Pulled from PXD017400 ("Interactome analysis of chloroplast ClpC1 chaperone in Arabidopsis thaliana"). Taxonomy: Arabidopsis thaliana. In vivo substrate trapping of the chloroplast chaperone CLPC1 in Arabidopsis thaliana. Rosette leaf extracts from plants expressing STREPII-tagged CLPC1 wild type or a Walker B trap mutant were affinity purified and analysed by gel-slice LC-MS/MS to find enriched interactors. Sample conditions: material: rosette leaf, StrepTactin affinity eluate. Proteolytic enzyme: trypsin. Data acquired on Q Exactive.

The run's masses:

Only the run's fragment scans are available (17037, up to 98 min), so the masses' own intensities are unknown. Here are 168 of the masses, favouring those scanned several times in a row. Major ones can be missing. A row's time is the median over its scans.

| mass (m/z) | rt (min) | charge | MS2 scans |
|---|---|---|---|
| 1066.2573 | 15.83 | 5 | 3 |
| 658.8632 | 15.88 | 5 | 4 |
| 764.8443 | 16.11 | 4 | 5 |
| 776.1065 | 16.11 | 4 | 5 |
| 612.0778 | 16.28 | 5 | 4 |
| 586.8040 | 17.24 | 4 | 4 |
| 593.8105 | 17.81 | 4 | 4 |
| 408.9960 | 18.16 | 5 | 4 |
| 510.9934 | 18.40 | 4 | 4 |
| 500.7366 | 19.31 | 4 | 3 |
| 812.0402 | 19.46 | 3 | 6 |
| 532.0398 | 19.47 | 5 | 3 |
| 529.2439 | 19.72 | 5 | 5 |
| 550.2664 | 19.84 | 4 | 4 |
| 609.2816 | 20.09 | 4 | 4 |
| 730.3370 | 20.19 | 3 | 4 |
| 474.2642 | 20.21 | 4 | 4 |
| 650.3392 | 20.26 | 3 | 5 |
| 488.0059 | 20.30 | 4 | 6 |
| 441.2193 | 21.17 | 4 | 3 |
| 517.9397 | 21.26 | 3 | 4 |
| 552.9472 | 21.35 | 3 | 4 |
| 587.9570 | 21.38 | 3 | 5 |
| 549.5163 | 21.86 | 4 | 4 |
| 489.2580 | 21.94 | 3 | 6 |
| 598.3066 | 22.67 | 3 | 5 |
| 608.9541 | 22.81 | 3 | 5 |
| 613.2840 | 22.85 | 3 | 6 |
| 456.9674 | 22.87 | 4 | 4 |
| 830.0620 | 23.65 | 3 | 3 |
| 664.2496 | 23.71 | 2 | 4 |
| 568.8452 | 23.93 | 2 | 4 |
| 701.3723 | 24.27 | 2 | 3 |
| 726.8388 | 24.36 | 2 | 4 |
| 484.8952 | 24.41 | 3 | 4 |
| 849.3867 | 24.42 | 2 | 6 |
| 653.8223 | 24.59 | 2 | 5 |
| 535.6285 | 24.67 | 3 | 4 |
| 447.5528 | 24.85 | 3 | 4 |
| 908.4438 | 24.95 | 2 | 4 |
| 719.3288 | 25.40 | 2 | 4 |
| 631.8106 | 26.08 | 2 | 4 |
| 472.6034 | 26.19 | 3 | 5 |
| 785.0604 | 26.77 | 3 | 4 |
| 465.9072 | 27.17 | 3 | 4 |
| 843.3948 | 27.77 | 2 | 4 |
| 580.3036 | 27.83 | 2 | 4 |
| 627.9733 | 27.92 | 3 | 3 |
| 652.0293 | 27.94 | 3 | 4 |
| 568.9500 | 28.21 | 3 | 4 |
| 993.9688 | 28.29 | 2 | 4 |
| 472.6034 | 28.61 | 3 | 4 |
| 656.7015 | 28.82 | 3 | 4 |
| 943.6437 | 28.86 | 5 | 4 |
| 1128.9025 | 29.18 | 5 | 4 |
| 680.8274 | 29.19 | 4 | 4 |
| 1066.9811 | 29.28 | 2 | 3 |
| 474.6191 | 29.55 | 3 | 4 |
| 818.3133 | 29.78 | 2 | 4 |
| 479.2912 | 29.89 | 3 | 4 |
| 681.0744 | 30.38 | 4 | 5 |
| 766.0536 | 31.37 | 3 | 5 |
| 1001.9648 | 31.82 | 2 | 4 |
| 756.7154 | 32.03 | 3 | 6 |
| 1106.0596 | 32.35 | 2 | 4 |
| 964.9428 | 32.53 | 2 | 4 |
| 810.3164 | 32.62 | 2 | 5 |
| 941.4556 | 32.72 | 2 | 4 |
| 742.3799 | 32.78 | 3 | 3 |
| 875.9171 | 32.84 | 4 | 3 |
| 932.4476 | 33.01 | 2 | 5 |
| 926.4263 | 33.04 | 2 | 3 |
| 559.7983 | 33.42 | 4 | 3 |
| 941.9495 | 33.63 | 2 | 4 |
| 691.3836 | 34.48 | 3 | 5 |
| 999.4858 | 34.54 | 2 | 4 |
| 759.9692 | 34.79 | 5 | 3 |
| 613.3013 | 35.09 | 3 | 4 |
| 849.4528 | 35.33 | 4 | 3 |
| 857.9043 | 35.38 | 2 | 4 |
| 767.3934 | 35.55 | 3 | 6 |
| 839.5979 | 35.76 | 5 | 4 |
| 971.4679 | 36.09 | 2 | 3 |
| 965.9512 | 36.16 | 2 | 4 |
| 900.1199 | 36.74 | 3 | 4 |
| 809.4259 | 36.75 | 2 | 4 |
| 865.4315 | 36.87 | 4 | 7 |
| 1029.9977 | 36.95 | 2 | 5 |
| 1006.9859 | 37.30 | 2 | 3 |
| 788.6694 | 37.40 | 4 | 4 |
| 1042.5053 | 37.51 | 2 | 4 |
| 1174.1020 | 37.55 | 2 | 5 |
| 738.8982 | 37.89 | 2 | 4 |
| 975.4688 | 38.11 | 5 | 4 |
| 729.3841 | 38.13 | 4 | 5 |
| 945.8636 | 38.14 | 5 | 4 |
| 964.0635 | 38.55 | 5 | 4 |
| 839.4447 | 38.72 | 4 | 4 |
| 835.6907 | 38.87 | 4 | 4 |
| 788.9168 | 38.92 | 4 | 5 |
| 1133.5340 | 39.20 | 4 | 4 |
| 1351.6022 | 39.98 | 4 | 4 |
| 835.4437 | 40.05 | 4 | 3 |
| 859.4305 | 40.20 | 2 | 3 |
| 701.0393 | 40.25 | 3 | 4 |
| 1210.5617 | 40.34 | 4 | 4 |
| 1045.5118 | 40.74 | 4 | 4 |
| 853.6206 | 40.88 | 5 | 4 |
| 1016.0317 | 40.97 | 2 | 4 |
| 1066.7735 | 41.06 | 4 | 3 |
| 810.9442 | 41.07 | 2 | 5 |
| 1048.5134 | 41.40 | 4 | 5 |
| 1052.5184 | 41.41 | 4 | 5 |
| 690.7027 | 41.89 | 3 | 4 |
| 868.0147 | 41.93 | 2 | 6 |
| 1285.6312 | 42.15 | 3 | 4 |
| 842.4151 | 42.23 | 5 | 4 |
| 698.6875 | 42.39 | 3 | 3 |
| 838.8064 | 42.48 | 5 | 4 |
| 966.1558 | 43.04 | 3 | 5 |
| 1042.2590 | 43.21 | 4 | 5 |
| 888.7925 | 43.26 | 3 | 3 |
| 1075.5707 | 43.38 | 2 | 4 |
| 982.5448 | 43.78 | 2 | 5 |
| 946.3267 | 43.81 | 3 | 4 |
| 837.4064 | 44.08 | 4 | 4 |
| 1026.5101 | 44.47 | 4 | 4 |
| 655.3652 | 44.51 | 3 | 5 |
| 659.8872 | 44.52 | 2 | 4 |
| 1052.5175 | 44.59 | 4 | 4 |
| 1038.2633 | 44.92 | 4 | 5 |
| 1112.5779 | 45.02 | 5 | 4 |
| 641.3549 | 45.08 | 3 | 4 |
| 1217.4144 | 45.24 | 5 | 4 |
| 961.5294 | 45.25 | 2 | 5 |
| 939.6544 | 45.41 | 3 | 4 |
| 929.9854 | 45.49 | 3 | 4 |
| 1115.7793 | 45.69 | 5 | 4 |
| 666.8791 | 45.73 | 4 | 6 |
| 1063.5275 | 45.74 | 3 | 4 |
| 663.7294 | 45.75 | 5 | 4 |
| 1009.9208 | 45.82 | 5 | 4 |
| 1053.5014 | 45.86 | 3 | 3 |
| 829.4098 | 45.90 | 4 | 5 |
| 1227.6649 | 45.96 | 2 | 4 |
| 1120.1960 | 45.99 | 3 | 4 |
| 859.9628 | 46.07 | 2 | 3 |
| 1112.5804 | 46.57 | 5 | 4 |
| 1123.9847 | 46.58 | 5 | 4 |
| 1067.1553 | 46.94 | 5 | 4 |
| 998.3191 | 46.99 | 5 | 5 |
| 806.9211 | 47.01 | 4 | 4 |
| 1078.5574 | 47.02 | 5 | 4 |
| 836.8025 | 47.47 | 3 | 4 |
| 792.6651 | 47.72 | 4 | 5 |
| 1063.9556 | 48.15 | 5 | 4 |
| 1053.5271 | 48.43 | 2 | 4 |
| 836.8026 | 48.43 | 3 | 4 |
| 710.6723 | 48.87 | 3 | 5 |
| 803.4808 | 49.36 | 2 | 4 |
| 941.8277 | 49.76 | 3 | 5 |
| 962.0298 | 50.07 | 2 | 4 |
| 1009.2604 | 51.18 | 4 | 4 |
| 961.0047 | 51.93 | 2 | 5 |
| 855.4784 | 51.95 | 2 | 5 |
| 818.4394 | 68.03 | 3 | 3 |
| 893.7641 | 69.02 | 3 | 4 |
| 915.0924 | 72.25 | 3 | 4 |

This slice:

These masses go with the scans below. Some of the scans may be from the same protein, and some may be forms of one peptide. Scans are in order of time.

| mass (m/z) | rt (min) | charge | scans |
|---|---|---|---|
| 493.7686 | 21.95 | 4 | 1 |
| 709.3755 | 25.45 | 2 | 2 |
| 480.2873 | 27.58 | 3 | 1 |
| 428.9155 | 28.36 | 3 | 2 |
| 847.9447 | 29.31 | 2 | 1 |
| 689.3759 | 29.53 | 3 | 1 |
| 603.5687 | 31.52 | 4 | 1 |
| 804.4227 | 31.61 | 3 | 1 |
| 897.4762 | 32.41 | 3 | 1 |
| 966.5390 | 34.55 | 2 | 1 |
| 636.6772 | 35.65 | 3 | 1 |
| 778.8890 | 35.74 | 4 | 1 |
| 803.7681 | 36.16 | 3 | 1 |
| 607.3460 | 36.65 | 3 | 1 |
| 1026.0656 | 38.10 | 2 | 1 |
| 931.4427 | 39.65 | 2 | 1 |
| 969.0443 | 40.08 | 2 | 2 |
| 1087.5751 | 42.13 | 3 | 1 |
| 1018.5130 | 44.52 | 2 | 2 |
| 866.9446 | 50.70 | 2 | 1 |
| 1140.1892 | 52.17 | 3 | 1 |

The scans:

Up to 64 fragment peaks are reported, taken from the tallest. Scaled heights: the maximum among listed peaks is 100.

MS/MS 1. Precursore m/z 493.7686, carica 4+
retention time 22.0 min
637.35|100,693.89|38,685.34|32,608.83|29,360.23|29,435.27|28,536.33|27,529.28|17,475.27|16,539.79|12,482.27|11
Interpretation: ALESANLGGDKLNTIDK[Carbamidomethyl]R, 0.35
Protein: 3-oxoacyl-[acyl-carrier-protein] synthase I, chloroplastic (KAS1, P52410), if the peptide is right
Explained peaks:
637.35|100 = y11^2+,693.89|38 = y12^2+,685.34|32 = unknown,608.83|29 = y10^2+,360.23|29 = y2,435.27|28 = unknown,536.33|27 = unknown,529.28|17 = unknown,475.27|16 = y3,539.79|12 = unknown,482.27|11 = unknown

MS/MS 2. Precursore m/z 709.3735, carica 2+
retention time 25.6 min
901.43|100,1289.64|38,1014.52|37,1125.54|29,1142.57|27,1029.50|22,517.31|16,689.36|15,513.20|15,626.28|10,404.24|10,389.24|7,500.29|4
Interpretation: KFQLPDNADLEK, 0.99
Protein: 17.7 kDa class II heat shock protein (HSP17.7, O81822)
Explained peaks:
901.43|100 = y8,1289.64|38 = y11,1014.52|37 = y9,1125.54|29 = b10-NH3,1142.57|27 = b10,1029.50|22 = b9,517.31|16 = b4,689.36|15 = y6,513.20|15 = PDNAD internal,626.28|10 = unknown,404.24|10 = unknown,389.24|7 = y3,500.29|4 = b4-NH3

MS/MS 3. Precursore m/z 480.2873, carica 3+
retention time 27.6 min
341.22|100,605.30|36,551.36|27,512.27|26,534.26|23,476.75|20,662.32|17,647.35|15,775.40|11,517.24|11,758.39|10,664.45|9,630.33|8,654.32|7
Interpretation: NKYQIQIPLPPK, 0.90
Protein: 26S proteasome regulatory subunit 7 homolog A (RPT1A, Q9SSB5)
Explained peaks:
341.22|100 = y3,605.30|36 = unknown,551.36|27 = y5,512.27|26 = unknown,534.26|23 = b4,476.75|20 = unknown,662.32|17 = unknown,647.35|15 = b5,775.40|11 = b6,517.24|11 = b4-NH3,758.39|10 = b6-NH3,664.45|9 = y6,630.33|8 = b5-NH3,654.32|7 = unknown

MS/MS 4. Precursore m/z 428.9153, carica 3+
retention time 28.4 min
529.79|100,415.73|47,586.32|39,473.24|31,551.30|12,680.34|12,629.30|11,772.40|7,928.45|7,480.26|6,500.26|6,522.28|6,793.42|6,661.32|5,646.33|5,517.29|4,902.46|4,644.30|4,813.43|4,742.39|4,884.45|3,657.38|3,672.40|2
Interpretation: LLLDAIEGERR, 0.99
Protein: Glucose-6-phosphate 1-dehydrogenase 1, chloroplastic (G6PD1, Q43727) (or a close relative)
Explained peaks:
529.79|100 = y9^2+,415.73|47 = y7^2+,586.32|39 = y10^2+,473.24|31 = y8^2+,551.30|12 = unknown,680.34|12 = unknown,629.30|11 = y5-NH3,772.40|7 = unknown,928.45|7 = y8-NH3,480.26|6 = unknown,500.26|6 = y4-NH3,522.28|6 = unknown,793.42|6 = unknown,661.32|5 = unknown,646.33|5 = y5,517.29|4 = y4,902.46|4 = unknown,644.30|4 = unknown,813.43|4 = y7-NH3,742.39|4 = y6-NH3,884.45|3 = unknown,657.38|3 = unknown,672.40|2 = unknown

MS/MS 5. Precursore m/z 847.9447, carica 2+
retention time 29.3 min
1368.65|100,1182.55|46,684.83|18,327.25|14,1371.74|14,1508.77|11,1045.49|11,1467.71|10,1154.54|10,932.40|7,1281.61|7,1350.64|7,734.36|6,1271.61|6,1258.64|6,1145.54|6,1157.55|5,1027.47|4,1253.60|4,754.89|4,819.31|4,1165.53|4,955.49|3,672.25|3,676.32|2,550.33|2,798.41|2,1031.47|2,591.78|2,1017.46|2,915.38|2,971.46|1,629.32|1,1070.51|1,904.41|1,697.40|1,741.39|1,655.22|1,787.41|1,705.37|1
Interpretation: VKVPNSDEEFLLHPA, 0.99
Protein: Fe-S cluster assembly factor HCF101, chloroplastic (HCF101, Q6STH5)
Explained peaks:
1368.65|100 = y12,1182.55|46 = unknown,684.83|18 = y12^2+,327.25|14 = unknown,1371.74|14 = unknown,1508.77|11 = b13,1045.49|11 = unknown,1467.71|10 = y13,1154.54|10 = unknown,932.40|7 = unknown,1281.61|7 = unknown,1350.64|7 = y12-H2O,734.36|6 = y13^2+,1271.61|6 = y11,1258.64|6 = b11,1145.54|6 = b10,1157.55|5 = y10,1027.47|4 = unknown,1253.60|4 = y11-H2O,754.89|4 = b13^2+,819.31|4 = unknown,1165.53|4 = unknown,955.49|3 = y8,672.25|3 = PNSDEE internal,676.32|2 = y12-NH3^2+,550.33|2 = y5,798.41|2 = y14^2+,1031.47|2 = unknown,591.78|2 = unknown,1017.46|2 = unknown,915.38|2 = unknown,971.46|1 = unknown,629.32|1 = unknown,1070.51|1 = y9,904.41|1 = unknown,697.40|1 = y6,741.39|1 = unknown,655.22|1 = unknown,787.41|1 = unknown,705.37|1 = unknown

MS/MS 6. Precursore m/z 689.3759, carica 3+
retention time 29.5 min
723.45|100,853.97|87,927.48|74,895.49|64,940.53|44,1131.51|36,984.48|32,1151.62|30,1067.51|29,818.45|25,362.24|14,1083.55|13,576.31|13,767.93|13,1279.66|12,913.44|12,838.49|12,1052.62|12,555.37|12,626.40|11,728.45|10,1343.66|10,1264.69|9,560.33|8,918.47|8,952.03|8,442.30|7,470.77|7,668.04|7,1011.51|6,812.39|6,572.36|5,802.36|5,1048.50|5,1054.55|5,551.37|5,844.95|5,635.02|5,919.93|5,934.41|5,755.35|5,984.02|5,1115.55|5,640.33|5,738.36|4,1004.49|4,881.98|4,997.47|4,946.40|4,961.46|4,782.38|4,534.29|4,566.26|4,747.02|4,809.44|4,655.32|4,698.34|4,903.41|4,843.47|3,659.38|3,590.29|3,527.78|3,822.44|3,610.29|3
Interpretation: VLM[Oxidation]ATNRPDTLDPALLRPG, 0.99
Protein: 26S proteasome regulatory subunit 7 homolog A (RPT1A, Q9SSB5)
Explained peaks:
723.45|100 = y7,853.97|87 = y16^2+,927.48|74 = y17^2+,895.49|64 = y17-CH4SO^2+,940.53|44 = unknown,1131.51|36 = unknown,984.48|32 = unknown,1151.62|30 = unknown,1067.51|29 = unknown,818.45|25 = y15^2+,362.24|14 = unknown,1083.55|13 = unknown,576.31|13 = unknown,767.93|13 = y14^2+,1279.66|12 = b12-CH4SO,913.44|12 = unknown,838.49|12 = y8,1052.62|12 = y10,555.37|12 = y5,626.40|11 = y6,728.45|10 = unknown,1343.66|10 = b12,1264.69|9 = y12,560.33|8 = unknown,918.47|8 = y17-H2O^2+,952.03|8 = y18-CH4SO^2+,442.30|7 = unknown,470.77|7 = unknown,668.04|7 = unknown,1011.51|6 = unknown,812.39|6 = unknown,572.36|5 = unknown,802.36|5 = unknown,1048.50|5 = unknown,1054.55|5 = unknown,551.37|5 = PALLR internal,844.95|5 = y16-H2O^2+,635.02|5 = unknown,919.93|5 = unknown,934.41|5 = unknown,755.35|5 = unknown,984.02|5 = y18^2+,1115.55|5 = b10,640.33|5 = unknown,738.36|4 = unknown,1004.49|4 = unknown,881.98|4 = unknown,997.47|4 = b9-NH3,946.40|4 = unknown,961.46|4 = unknown,782.38|4 = unknown,534.29|4 = unknown,566.26|4 = unknown,747.02|4 = unknown,809.44|4 = y15-H2O^2+,655.32|4 = unknown,698.34|4 = unknown,903.41|4 = unknown,843.47|3 = unknown,659.38|3 = unknown,590.29|3 = unknown,527.78|3 = unknown,822.44|3 = unknown,610.29|3 = unknown

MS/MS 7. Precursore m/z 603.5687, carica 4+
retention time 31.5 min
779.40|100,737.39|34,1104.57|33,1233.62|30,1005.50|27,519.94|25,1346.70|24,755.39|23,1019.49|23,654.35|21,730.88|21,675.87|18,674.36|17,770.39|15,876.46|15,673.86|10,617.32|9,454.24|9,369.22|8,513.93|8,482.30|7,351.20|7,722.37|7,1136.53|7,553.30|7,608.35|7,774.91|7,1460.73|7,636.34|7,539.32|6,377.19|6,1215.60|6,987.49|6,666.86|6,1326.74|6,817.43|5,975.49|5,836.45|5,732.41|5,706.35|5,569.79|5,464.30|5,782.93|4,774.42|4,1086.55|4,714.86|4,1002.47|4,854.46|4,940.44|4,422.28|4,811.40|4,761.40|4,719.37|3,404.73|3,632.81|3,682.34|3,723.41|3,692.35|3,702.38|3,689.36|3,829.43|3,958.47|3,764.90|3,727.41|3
Interpretation: PGITLGDTVPNLEVETTHDKFK, 0.99
Protein: 1-Cys peroxiredoxin PER1 (PER1, O04005)
Explained peaks:
779.40|100 = y13^2+,737.39|34 = b8-H2O,1104.57|33 = y9,1233.62|30 = y10,1005.50|27 = y8,519.94|25 = y13^3+,1346.70|24 = y11,755.39|23 = b8,1019.49|23 = unknown,654.35|21 = b7,730.88|21 = y12^2+,675.87|18 = unknown,674.36|17 = y5,770.39|15 = y13-H2O^2+,876.46|15 = y7,673.86|10 = y11^2+,617.32|9 = y10^2+,454.24|9 = unknown,369.22|8 = b4,513.93|8 = unknown,482.30|7 = b5,351.20|7 = b4-H2O,722.37|7 = y12-NH3^2+,1136.53|7 = unknown,553.30|7 = PNLEV internal,608.35|7 = unknown,774.91|7 = unknown,1460.73|7 = y12,636.34|7 = b7-H2O,539.32|6 = b6,377.19|6 = unknown,1215.60|6 = y10-H2O,987.49|6 = y8-H2O,666.86|6 = unknown,1326.74|6 = unknown,817.43|5 = unknown,975.49|5 = unknown,836.45|5 = b9-H2O,732.41|5 = unknown,706.35|5 = unknown,569.79|5 = unknown,464.30|5 = unknown,782.93|4 = unknown,774.42|4 = unknown,1086.55|4 = y9-H2O,714.86|4 = unknown,1002.47|4 = unknown,854.46|4 = b9,940.44|4 = unknown,422.28|4 = y3,811.40|4 = unknown,761.40|4 = unknown,719.37|3 = unknown,404.73|3 = unknown,632.81|3 = unknown,682.34|3 = PNLEVE internal,723.41|3 = unknown,692.35|3 = unknown,702.38|3 = unknown,689.36|3 = unknown,829.43|3 = unknown,958.47|3 = unknown,764.90|3 = unknown,727.41|3 = a8

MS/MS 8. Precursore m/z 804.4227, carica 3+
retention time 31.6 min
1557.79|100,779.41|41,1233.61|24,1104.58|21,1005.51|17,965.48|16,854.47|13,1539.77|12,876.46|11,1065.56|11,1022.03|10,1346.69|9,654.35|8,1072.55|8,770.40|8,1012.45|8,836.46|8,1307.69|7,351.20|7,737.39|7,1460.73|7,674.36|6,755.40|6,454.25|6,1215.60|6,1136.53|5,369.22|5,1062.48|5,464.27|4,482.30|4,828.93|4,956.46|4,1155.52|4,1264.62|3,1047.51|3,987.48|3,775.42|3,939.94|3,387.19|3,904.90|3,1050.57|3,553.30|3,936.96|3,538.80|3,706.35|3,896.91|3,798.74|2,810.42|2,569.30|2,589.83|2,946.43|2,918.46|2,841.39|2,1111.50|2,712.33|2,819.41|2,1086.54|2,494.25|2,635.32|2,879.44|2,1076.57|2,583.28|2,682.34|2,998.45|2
The same neutral mass as scan 7, at another charge and at about the same time. The peaks in common include that scan's y5, y7, y8, y9, y10, y11, y12 and y13^2+.
Interpretation: PGITLGDTVPNLEVETTHDKFK, 0.99
Protein: 1-Cys peroxiredoxin PER1 (PER1, O04005)
Explained peaks:
1557.79|100 = y13,779.41|41 = y13^2+,1233.61|24 = y10,1104.58|21 = y9,1005.51|17 = y8,965.48|16 = y17^2+,854.47|13 = b9,1539.77|12 = y13-H2O,876.46|11 = y7,1065.56|11 = b11,1022.03|10 = y18^2+,1346.69|9 = y11,654.35|8 = b7,1072.55|8 = y19^2+,770.40|8 = y13-H2O^2+,1012.45|8 = unknown,836.46|8 = b9-H2O,1307.69|7 = b13,351.20|7 = b4-H2O,737.39|7 = b8-H2O,1460.73|7 = y12,674.36|6 = y5,755.40|6 = b8,454.25|6 = unknown,1215.60|6 = y10-H2O,1136.53|5 = unknown,369.22|5 = unknown,1062.48|5 = unknown,464.27|4 = unknown,482.30|4 = b5,828.93|4 = y14^2+,956.46|4 = y17-H2O^2+,1155.52|4 = unknown,1264.62|3 = unknown,1047.51|3 = unknown,987.48|3 = y8-H2O,775.42|3 = y6,939.94|3 = unknown,387.19|3 = TLGD internal,904.90|3 = unknown,1050.57|3 = unknown,553.30|3 = PNLEV internal,936.96|3 = y16^2+,538.80|3 = unknown,706.35|3 = unknown,896.91|3 = unknown,798.74|2 = parent-NH3^3+,810.42|2 = unknown,569.30|2 = unknown,589.83|2 = unknown,946.43|2 = unknown,918.46|2 = unknown,841.39|2 = unknown,1111.50|2 = unknown,712.33|2 = unknown,819.41|2 = unknown,1086.54|2 = y9-H2O,494.25|2 = y8-H2O^2+,635.32|2 = unknown,879.44|2 = unknown,1076.57|2 = unknown,583.28|2 = unknown,682.34|2 = PNLEVE internal,998.45|2 = unknown

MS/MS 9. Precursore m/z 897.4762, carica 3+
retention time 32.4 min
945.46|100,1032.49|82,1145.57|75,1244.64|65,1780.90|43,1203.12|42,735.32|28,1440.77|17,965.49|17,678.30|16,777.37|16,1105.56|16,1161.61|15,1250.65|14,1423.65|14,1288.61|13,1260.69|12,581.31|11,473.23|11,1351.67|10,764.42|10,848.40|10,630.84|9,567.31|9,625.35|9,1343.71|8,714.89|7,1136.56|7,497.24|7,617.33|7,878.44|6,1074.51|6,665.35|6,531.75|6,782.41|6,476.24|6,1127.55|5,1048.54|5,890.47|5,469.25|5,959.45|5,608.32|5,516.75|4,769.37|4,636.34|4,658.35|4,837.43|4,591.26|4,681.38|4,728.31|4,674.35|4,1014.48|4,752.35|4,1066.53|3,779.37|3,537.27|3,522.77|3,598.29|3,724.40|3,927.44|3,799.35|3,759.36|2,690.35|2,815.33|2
Interpretation: IATPVNWKPDQPVVISPAVSDEEAK, 0.99
Protein: 1-Cys peroxiredoxin PER1 (PER1, O04005)
Explained peaks:
945.46|100 = y9,1032.49|82 = y10,1145.57|75 = y11,1244.64|65 = y12,1780.90|43 = y17,1203.12|42 = y22^2+,735.32|28 = unknown,1440.77|17 = y14,965.49|17 = unknown,678.30|16 = y6,777.37|16 = y7,1105.56|16 = b10-NH3,1161.61|15 = unknown,1250.65|14 = b11,1423.65|14 = unknown,1288.61|13 = unknown,1260.69|12 = unknown,581.31|11 = unknown,473.23|11 = y9^2+,1351.67|10 = unknown,764.42|10 = b14-H2O^2+,848.40|10 = y8,630.84|9 = unknown,567.31|9 = unknown,625.35|9 = PVNWK internal,1343.71|8 = y13,714.89|7 = b13-H2O^2+,1136.56|7 = unknown,497.24|7 = unknown,617.33|7 = unknown,878.44|6 = unknown,1074.51|6 = unknown,665.35|6 = b12-H2O^2+,531.75|6 = unknown,782.41|6 = b7,476.24|6 = y4,1127.55|5 = y11-H2O,1048.54|5 = unknown,890.47|5 = unknown,469.25|5 = unknown,959.45|5 = unknown,608.32|5 = unknown,516.75|4 = y10^2+,769.37|4 = unknown,636.34|4 = PDQPVV internal,658.35|4 = unknown,837.43|4 = unknown,591.26|4 = y5,681.38|4 = unknown,728.31|4 = unknown,674.35|4 = b12^2+,1014.48|4 = y10-H2O,752.35|4 = unknown,1066.53|3 = unknown,779.37|3 = unknown,537.27|3 = PDQPV internal,522.77|3 = unknown,598.29|3 = unknown,724.40|3 = unknown,927.44|3 = y9-H2O,799.35|3 = unknown,759.36|2 = y7-H2O,690.35|2 = unknown,815.33|2 = unknown

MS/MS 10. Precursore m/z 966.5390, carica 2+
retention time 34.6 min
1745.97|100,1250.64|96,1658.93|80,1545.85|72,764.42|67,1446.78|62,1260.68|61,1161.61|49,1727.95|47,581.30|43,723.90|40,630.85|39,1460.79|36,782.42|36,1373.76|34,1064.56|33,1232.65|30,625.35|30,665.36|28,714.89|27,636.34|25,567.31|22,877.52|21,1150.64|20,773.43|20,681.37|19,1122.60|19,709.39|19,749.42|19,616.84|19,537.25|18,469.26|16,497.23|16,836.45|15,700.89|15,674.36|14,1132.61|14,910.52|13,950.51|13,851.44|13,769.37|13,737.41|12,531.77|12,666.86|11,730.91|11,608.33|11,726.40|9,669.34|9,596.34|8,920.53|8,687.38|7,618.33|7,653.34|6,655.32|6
Compared with scan 9, the neutral mass is about 758.34 Da lighter. The peaks in common include scan 9's b7, b11 and b12^2+.
Interpretation: IATPVNWKPDQPVVISPA, 0.99
Protein: 1-Cys peroxiredoxin PER1 (PER1, O04005)
Explained peaks:
1745.97|100 = b16,1250.64|96 = b11,1658.93|80 = b15,1545.85|72 = b14,764.42|67 = b7-H2O,1446.78|62 = b13,1260.68|61 = unknown,1161.61|49 = unknown,1727.95|47 = b16-H2O,581.30|43 = unknown,723.90|40 = b13^2+,630.85|39 = unknown,1460.79|36 = unknown,782.42|36 = b7,1373.76|34 = unknown,1064.56|33 = unknown,1232.65|30 = b11-H2O,625.35|30 = PVNWK internal,665.36|28 = b12-H2O^2+,714.89|27 = b13-H2O^2+,636.34|25 = PDQPVV internal,567.31|22 = y11-NH3^2+,877.52|21 = unknown,1150.64|20 = y11,773.43|20 = b14^2+,681.37|19 = unknown,1122.60|19 = b10,709.39|19 = unknown,749.42|19 = unknown,616.84|19 = b11-H2O^2+,537.25|18 = unknown,469.26|16 = unknown,497.23|16 = unknown,836.45|15 = unknown,700.89|15 = unknown,674.36|14 = b12^2+,1132.61|14 = unknown,910.52|13 = b8,950.51|13 = unknown,851.44|13 = unknown,769.37|13 = unknown,737.41|12 = unknown,531.77|12 = unknown,666.86|11 = unknown,730.91|11 = unknown,608.33|11 = unknown,726.40|9 = unknown,669.34|9 = unknown,596.34|8 = b6,920.53|8 = unknown,687.38|7 = unknown,618.33|7 = unknown,653.34|6 = unknown,655.32|6 = unknown

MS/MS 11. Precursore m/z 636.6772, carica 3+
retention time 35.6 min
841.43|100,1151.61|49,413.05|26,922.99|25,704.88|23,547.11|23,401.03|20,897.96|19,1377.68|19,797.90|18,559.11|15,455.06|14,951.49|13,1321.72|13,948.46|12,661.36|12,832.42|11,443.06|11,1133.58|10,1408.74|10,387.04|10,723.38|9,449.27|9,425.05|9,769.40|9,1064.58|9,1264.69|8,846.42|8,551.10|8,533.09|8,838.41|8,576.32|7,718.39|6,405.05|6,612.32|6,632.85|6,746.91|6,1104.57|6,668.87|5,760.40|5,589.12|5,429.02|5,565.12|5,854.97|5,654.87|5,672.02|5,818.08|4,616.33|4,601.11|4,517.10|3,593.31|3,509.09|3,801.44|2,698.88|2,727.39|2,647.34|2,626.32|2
Interpretation: LLSGESGISLIDRFDASK, 0.99
Protein: 3-oxoacyl-[acyl-carrier-protein] synthase I, chloroplastic (KAS1, P52410)
Explained peaks:
841.43|100 = y16^2+,1151.61|49 = y10,413.05|26 = unknown,922.99|25 = unknown,704.88|23 = y13^2+,547.11|23 = unknown,401.03|20 = unknown,897.96|19 = y17^2+,1377.68|19 = unknown,797.90|18 = y15^2+,559.11|15 = unknown,455.06|14 = unknown,951.49|13 = y8,1321.72|13 = y12,948.46|12 = unknown,661.36|12 = y12^2+,832.42|11 = y16-H2O^2+,443.06|11 = unknown,1133.58|10 = unknown,1408.74|10 = y13,387.04|10 = unknown,723.38|9 = y6,449.27|9 = unknown,425.05|9 = unknown,769.40|9 = y14^2+,1064.58|9 = y9,1264.69|8 = y11,846.42|8 = unknown,551.10|8 = unknown,533.09|8 = unknown,838.41|8 = y7,576.32|7 = unknown,718.39|6 = unknown,405.05|6 = unknown,612.32|6 = unknown,632.85|6 = y11^2+,746.91|6 = unknown,1104.57|6 = unknown,668.87|5 = unknown,760.40|5 = unknown,589.12|5 = unknown,429.02|5 = unknown,565.12|5 = unknown,854.97|5 = unknown,654.87|5 = unknown,672.02|5 = unknown,818.08|4 = unknown,616.33|4 = unknown,601.11|4 = unknown,517.10|3 = unknown,593.31|3 = unknown,509.09|3 = unknown,801.44|2 = unknown,698.88|2 = unknown,727.39|2 = unknown,647.34|2 = unknown,626.32|2 = b7-H2O

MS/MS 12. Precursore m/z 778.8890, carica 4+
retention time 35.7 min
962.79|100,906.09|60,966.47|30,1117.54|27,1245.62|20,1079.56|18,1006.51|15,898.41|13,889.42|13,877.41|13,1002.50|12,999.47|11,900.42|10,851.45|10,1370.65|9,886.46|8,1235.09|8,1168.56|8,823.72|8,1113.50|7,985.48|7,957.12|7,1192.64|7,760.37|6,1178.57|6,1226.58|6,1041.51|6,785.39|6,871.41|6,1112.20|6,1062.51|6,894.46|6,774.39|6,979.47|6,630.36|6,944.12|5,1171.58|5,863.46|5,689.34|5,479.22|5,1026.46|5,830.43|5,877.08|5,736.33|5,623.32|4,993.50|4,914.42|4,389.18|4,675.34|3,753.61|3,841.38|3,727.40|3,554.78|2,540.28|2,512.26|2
Interpretation: LLGLSC[Carbamidomethyl]DDVQSHKDWIKDIEAFNHGSK, 0.99
Protein: 1-Cys peroxiredoxin PER1 (PER1, O04005)
Explained peaks:
962.79|100 = y25^3+,906.09|60 = y23^3+,966.47|30 = unknown,1117.54|27 = y10,1245.62|20 = y11,1079.56|18 = unknown,1006.51|15 = y17^2+,898.41|13 = unknown,889.42|13 = y8,877.41|13 = y22^3+ isotope,1002.50|12 = y9,999.47|11 = unknown,900.42|10 = unknown,851.45|10 = unknown,1370.65|9 = unknown,886.46|8 = unknown,1235.09|8 = y21^2+,1168.56|8 = b20-NH3^2+,823.72|8 = y21^3+,1113.50|7 = unknown,985.48|7 = y9-NH3,957.12|7 = unknown,1192.64|7 = unknown,760.37|6 = y7,1178.57|6 = unknown,1226.58|6 = y21-NH3^2+,1041.51|6 = unknown,785.39|6 = y20^3+,871.41|6 = y8-H2O,1112.20|6 = unknown,1062.51|6 = unknown,894.46|6 = y15^2+,774.39|6 = parent-H2O^4+,979.47|6 = unknown,630.36|6 = unknown,944.12|5 = unknown,1171.58|5 = unknown,863.46|5 = unknown,689.34|5 = y6,479.22|5 = unknown,1026.46|5 = unknown,830.43|5 = unknown,877.08|5 = y22^3+,736.33|5 = unknown,623.32|4 = y11^2+,993.50|4 = unknown,914.42|4 = unknown,389.18|4 = unknown,675.34|3 = unknown,753.61|3 = unknown,841.38|3 = unknown,727.40|3 = unknown,554.78|2 = unknown,540.28|2 = unknown,512.26|2 = unknown

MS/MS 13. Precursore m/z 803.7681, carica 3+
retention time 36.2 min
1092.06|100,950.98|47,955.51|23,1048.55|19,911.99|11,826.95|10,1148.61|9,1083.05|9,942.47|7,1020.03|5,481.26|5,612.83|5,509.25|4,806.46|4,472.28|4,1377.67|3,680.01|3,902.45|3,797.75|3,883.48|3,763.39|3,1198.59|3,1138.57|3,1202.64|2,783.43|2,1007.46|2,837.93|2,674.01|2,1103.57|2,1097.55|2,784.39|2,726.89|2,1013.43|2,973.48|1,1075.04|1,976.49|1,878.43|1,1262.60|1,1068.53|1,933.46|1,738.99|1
Relative to scan 11, the neutral mass is about 501.27 Da heavier. Moved by the same mass, divided by the ion's charge: scan 11's y11^2+ to 883.48 (y15^2+ here), y12^2+ to 911.99 (y16^2+ here), y13^2+ to 955.51 (y17^2+ here), y14^2+ to 1020.03 (y18^2+ here), y15^2+ to 1048.55 (y19^2+ here).
Interpretation: LLSGESGISLIDRFDASKFPTR, 0.99
Protein: 3-oxoacyl-[acyl-carrier-protein] synthase I, chloroplastic (KAS1, P52410)
Explained peaks:
1092.06|100 = y20^2+,950.98|47 = unknown,955.51|23 = y17^2+,1048.55|19 = y19^2+,911.99|11 = y16^2+,826.95|10 = y14^2+,1148.61|9 = y21^2+,1083.05|9 = y20-H2O^2+,942.47|7 = unknown,1020.03|5 = y18^2+,481.26|5 = unknown,612.83|5 = y10^2+,509.25|4 = unknown,806.46|4 = y7,472.28|4 = unknown,1377.67|3 = unknown,680.01|3 = unknown,902.45|3 = unknown,797.75|3 = unknown,883.48|3 = y15^2+,763.39|3 = unknown,1198.59|3 = unknown,1138.57|3 = unknown,1202.64|2 = unknown,783.43|2 = y13^2+,1007.46|2 = unknown,837.93|2 = unknown,674.01|2 = unknown,1103.57|2 = unknown,1097.55|2 = unknown,784.39|2 = unknown,726.89|2 = y12^2+,1013.43|2 = unknown,973.48|1 = unknown,1075.04|1 = unknown,976.49|1 = unknown,878.43|1 = unknown,1262.60|1 = unknown,1068.53|1 = y9,933.46|1 = unknown,738.99|1 = unknown

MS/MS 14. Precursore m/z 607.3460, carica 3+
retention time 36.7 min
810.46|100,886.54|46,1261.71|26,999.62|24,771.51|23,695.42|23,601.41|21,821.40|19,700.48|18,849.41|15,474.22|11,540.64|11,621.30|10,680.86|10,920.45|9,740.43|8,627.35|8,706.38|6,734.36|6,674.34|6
Interpretation: TVTEKDFLDAVNKVIK, 0.99
Protein: 26S proteasome regulatory subunit 7 homolog A (RPT1A, Q9SSB5)
Explained peaks:
810.46|100 = y14^2+,886.54|46 = y8,1261.71|26 = y11,999.62|24 = y9,771.51|23 = y7,695.42|23 = y12^2+,601.41|21 = y5,821.40|19 = b7,700.48|18 = y6,849.41|15 = unknown,474.22|11 = TEKD internal,540.64|11 = y14^3+,621.30|10 = unknown,680.86|10 = unknown,920.45|9 = unknown,740.43|8 = unknown,627.35|8 = unknown,706.38|6 = unknown,734.36|6 = unknown,674.34|6 = b6

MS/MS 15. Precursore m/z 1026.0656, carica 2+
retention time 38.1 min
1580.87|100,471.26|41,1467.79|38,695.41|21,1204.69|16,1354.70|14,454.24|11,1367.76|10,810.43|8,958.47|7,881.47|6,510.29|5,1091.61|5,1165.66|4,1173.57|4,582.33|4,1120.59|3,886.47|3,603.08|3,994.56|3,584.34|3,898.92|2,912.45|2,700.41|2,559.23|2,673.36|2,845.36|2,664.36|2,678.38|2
Interpretation: VNYPIIADPNKEIIPQLN, 0.90
Protein: 1-Cys peroxiredoxin PER1 (PER1, O04005)
Explained peaks:
1580.87|100 = b14,471.26|41 = y4,1467.79|38 = b13,695.41|21 = PNKEII internal,1204.69|16 = unknown,1354.70|14 = b12,454.24|11 = unknown,1367.76|10 = unknown,810.43|8 = unknown,958.47|7 = unknown,881.47|6 = unknown,510.29|5 = unknown,1091.61|5 = unknown,1165.66|4 = y10,1173.57|4 = unknown,582.33|4 = PNKEI internal,1120.59|3 = unknown,886.47|3 = b8,603.08|3 = unknown,994.56|3 = unknown,584.34|3 = y5,898.92|2 = unknown,912.45|2 = unknown,700.41|2 = b6,559.23|2 = unknown,673.36|2 = unknown,845.36|2 = unknown,664.36|2 = unknown,678.38|2 = unknown

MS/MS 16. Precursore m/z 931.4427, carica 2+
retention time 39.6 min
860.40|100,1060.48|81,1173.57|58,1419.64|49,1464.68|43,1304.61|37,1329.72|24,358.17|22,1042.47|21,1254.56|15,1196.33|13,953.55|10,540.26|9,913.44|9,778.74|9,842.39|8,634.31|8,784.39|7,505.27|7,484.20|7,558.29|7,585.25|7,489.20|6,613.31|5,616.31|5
Interpretation: SILEDMLEAPEEQTEK, 0.90
Protein: 17.7 kDa class II heat shock protein (HSP17.7, O81822)
Explained peaks:
860.40|100 = y7,1060.48|81 = y9,1173.57|58 = y10,1419.64|49 = y12,1464.68|43 = unknown,1304.61|37 = y11,1329.72|24 = unknown,358.17|22 = unknown,1042.47|21 = y9-H2O,1254.56|15 = unknown,1196.33|13 = unknown,953.55|10 = unknown,540.26|9 = b5-H2O,913.44|9 = b8-H2O,778.74|9 = unknown,842.39|8 = y7-H2O,634.31|8 = y5,784.39|7 = b7-H2O,505.27|7 = y4,484.20|7 = PEEQ internal,558.29|7 = unknown,585.25|7 = PEEQT internal,489.20|6 = unknown,613.31|5 = unknown,616.31|5 = unknown

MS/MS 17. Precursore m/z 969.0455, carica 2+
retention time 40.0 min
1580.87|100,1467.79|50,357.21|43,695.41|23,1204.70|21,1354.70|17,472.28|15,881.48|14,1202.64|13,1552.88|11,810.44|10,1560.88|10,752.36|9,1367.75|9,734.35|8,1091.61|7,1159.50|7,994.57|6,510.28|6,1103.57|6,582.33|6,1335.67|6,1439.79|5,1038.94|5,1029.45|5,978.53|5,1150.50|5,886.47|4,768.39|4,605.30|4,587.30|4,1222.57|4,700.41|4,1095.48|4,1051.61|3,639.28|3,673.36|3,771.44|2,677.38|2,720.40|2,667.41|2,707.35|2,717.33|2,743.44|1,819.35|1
Relative to scan 15, the neutral mass is about 114.04 Da lighter. Shared peaks include scan 15's b6, b8, b12, b13 and b14. Moved by the same mass: scan 15's y4 to 357.21 (y3 here), y10 to 1051.61 (y9 here).
Interpretation: VNYPIIADPNKEIIPQL, 0.85
Protein: 1-Cys peroxiredoxin PER1 (PER1, O04005)
Explained peaks:
1580.87|100 = b14,1467.79|50 = b13,357.21|43 = y3,695.41|23 = PNKEII internal,1204.70|21 = unknown,1354.70|17 = b12,472.28|15 = unknown,881.48|14 = unknown,1202.64|13 = unknown,1552.88|11 = a14,810.44|10 = unknown,1560.88|10 = y14,752.36|9 = unknown,1367.75|9 = unknown,734.35|8 = unknown,1091.61|7 = unknown,1159.50|7 = unknown,994.57|6 = unknown,510.28|6 = unknown,1103.57|6 = unknown,582.33|6 = PNKEI internal,1335.67|6 = unknown,1439.79|5 = a13,1038.94|5 = unknown,1029.45|5 = unknown,978.53|5 = unknown,1150.50|5 = unknown,886.47|4 = b8,768.39|4 = unknown,605.30|4 = unknown,587.30|4 = unknown,1222.57|4 = unknown,700.41|4 = b6,1095.48|4 = unknown,1051.61|3 = y9,639.28|3 = unknown,673.36|3 = unknown,771.44|2 = b7,677.38|2 = unknown,720.40|2 = unknown,667.41|2 = unknown,707.35|2 = unknown,717.33|2 = unknown,743.44|1 = unknown,819.35|1 = unknown

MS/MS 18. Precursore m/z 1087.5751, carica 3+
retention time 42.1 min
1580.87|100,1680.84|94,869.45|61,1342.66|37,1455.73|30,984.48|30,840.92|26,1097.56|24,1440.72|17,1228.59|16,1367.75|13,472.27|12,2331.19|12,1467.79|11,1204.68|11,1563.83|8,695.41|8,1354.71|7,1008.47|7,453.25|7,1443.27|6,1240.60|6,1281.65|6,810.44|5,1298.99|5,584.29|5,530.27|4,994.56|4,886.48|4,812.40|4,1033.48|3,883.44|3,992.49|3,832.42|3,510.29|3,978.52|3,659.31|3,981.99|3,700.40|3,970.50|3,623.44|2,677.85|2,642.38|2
Relative to scan 15, the neutral mass is about 1209.59 Da heavier. Recurring here: that scan's b6, b8, b12, b13 and b14. Moved by the same mass: scan 15's y4 to 1680.84 (y15 here).
Interpretation: VNYPIIADPNKEIIPQLNMIDPIENGPSR, 0.90
Protein: 1-Cys peroxiredoxin PER1 (PER1, O04005)
Explained peaks:
1580.87|100 = b14,1680.84|94 = y15,869.45|61 = y8,1342.66|37 = y12,1455.73|30 = y13,984.48|30 = y9,840.92|26 = y15^2+,1097.56|24 = b10,1440.72|17 = unknown,1228.59|16 = y11,1367.75|13 = unknown,472.27|12 = unknown,2331.19|12 = unknown,1467.79|11 = b13,1204.68|11 = unknown,1563.83|8 = b14-NH3,695.41|8 = PNKEII internal,1354.71|7 = b12,1008.47|7 = unknown,453.25|7 = PQLN internal,1443.27|6 = unknown,1240.60|6 = unknown,1281.65|6 = unknown,810.44|5 = unknown,1298.99|5 = unknown,584.29|5 = PQLNM internal,530.27|4 = y5,994.56|4 = unknown,886.48|4 = b8,812.40|4 = unknown,1033.48|3 = unknown,883.44|3 = unknown,992.49|3 = unknown,832.42|3 = y15-NH3^2+,510.29|3 = PIIAD internal,978.52|3 = unknown,659.31|3 = y6,981.99|3 = unknown,700.40|3 = b6,970.50|3 = unknown,623.44|2 = unknown,677.85|2 = b12^2+,642.38|2 = unknown

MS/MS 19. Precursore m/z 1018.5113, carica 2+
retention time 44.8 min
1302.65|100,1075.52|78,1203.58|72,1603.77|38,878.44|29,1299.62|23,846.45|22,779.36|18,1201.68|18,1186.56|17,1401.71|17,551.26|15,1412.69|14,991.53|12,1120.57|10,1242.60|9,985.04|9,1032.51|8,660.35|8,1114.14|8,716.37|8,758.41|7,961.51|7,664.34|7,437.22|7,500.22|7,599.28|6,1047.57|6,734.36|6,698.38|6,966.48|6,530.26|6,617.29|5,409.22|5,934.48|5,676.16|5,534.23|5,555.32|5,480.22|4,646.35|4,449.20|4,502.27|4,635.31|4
Interpretation: VSVFDSVVQGGDSVWEGLR, 0.90
Protein: Branched-chain-amino-acid aminotransferase-like protein 1 (At3g05190, Q8W0Z7) (or a close relative)
Explained peaks:
1302.65|100 = y12,1075.52|78 = y10,1203.58|72 = y11,1603.77|38 = y15,878.44|29 = unknown,1299.62|23 = unknown,846.45|22 = y7,779.36|18 = unknown,1201.68|18 = unknown,1186.56|17 = y11-NH3,1401.71|17 = y13,551.26|15 = unknown,1412.69|14 = unknown,991.53|12 = unknown,1120.57|10 = unknown,1242.60|9 = unknown,985.04|9 = unknown,1032.51|8 = unknown,660.35|8 = y5,1114.14|8 = unknown,716.37|8 = b7-H2O,758.41|7 = unknown,961.51|7 = b9,664.34|7 = unknown,437.22|7 = unknown,500.22|7 = unknown,599.28|6 = unknown,1047.57|6 = unknown,734.36|6 = b7,698.38|6 = unknown,966.48|6 = unknown,530.26|6 = b5-H2O,617.29|5 = b6-H2O,409.22|5 = unknown,934.48|5 = unknown,676.16|5 = unknown,534.23|5 = unknown,555.32|5 = unknown,480.22|4 = unknown,646.35|4 = unknown,449.20|4 = SVFD internal,502.27|4 = unknown,635.31|4 = b6

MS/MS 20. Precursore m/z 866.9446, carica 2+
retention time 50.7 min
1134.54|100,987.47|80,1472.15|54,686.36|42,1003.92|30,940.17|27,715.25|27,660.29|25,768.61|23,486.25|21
Interpretation: LGVTDLFWDWDLPR, 0.90
Protein: Isocitrate lyase (ICL, P28297)
Explained peaks:
1134.54|100 = y8,987.47|80 = y7,1472.15|54 = unknown,686.36|42 = y5,1003.92|30 = unknown,940.17|27 = unknown,715.25|27 = unknown,660.29|25 = unknown,768.61|23 = unknown,486.25|21 = b5

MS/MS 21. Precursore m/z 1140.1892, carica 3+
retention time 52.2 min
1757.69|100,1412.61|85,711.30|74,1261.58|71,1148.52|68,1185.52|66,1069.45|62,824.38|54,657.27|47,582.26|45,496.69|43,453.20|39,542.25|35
Interpretation: YQLPSEDLDSLISVTTDEDLDNMIEEYDR, 0.90
Protein: Expressed protein (PDE331, Q9ZU48)
Explained peaks:
1757.69|100 = y14,1412.61|85 = y11,711.30|74 = y5,1261.58|71 = b11,1148.52|68 = b10,1185.52|66 = unknown,1069.45|62 = y8,824.38|54 = y6,657.27|47 = unknown,582.26|45 = y4,496.69|43 = unknown,453.20|39 = y3,542.25|35 = unknown

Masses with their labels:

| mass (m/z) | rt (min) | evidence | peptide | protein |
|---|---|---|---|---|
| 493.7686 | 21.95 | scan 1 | ALESANLGGDKLNTIDK[Carbamidomethyl]R (only a guess) | KAS1, if the peptide is right |
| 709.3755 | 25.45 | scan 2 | KFQLPDNADLEK | HSP17.7 |
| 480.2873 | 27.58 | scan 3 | NKYQIQIPLPPK | RPT1A |
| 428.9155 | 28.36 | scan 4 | LLLDAIEGERR | G6PD1 (or a close relative) |
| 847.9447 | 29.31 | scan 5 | VKVPNSDEEFLLHPA | HCF101 |
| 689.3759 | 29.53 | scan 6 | VLM[Oxidation]ATNRPDTLDPALLRPG | RPT1A |
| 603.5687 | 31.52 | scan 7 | PGITLGDTVPNLEVETTHDKFK | PER1 |
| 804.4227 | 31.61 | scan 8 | PGITLGDTVPNLEVETTHDKFK | PER1 |
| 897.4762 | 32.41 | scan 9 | IATPVNWKPDQPVVISPAVSDEEAK | PER1 |
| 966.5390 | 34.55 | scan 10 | IATPVNWKPDQPVVISPA | PER1 |
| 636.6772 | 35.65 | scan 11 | LLSGESGISLIDRFDASK | KAS1 |
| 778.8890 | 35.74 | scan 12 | LLGLSC[Carbamidomethyl]DDVQSHKDWIKDIEAFNHGSK | PER1 |
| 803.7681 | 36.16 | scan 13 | LLSGESGISLIDRFDASKFPTR | KAS1 |
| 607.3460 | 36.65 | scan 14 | TVTEKDFLDAVNKVIK | RPT1A |
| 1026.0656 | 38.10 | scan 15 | VNYPIIADPNKEIIPQLN | PER1 |
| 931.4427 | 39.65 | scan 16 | SILEDMLEAPEEQTEK | HSP17.7 |
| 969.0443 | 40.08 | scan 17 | VNYPIIADPNKEIIPQL | PER1 |
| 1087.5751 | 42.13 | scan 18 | VNYPIIADPNKEIIPQLNMIDPIENGPSR | PER1 |
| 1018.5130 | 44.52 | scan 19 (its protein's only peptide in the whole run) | VSVFDSVVQGGDSVWEGLR | At3g05190 (or a close relative) (rests on one peptide) |
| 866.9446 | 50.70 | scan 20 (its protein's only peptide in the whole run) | LGVTDLFWDWDLPR | ICL (rests on one peptide) |
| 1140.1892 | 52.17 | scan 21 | YQLPSEDLDSLISVTTDEDLDNMIEEYDR | PDE331 |

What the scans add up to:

- Scans 2 and 16: 2 peptides of 17.7 kDa class II heat shock protein (HSP17.7, O81822). These scans cover residues 12-27 and 112-123 of its 156 residues.
- Scans 3, 6 and 14: 3 peptides of 26S proteasome regulatory subunit 7 homolog A (RPT1A, Q9SSB5). These scans cover residues 138-149, 310-328 and 396-411 of its 426 residues.
- Scans 7, 8, 9, 10, 12, 15, 17 and 18: 7 peptides of 1-Cys peroxiredoxin PER1 (PER1, O04005). These scans cover residues 2-23, 67-122 and 167-191 of its 216 residues.
- Scans 11 and 13: 2 peptides of 3-oxoacyl-[acyl-carrier-protein] synthase I, chloroplastic (KAS1, P52410). These scans cover residues 85-106 of its 473 residues. Scan 1 may belong here too.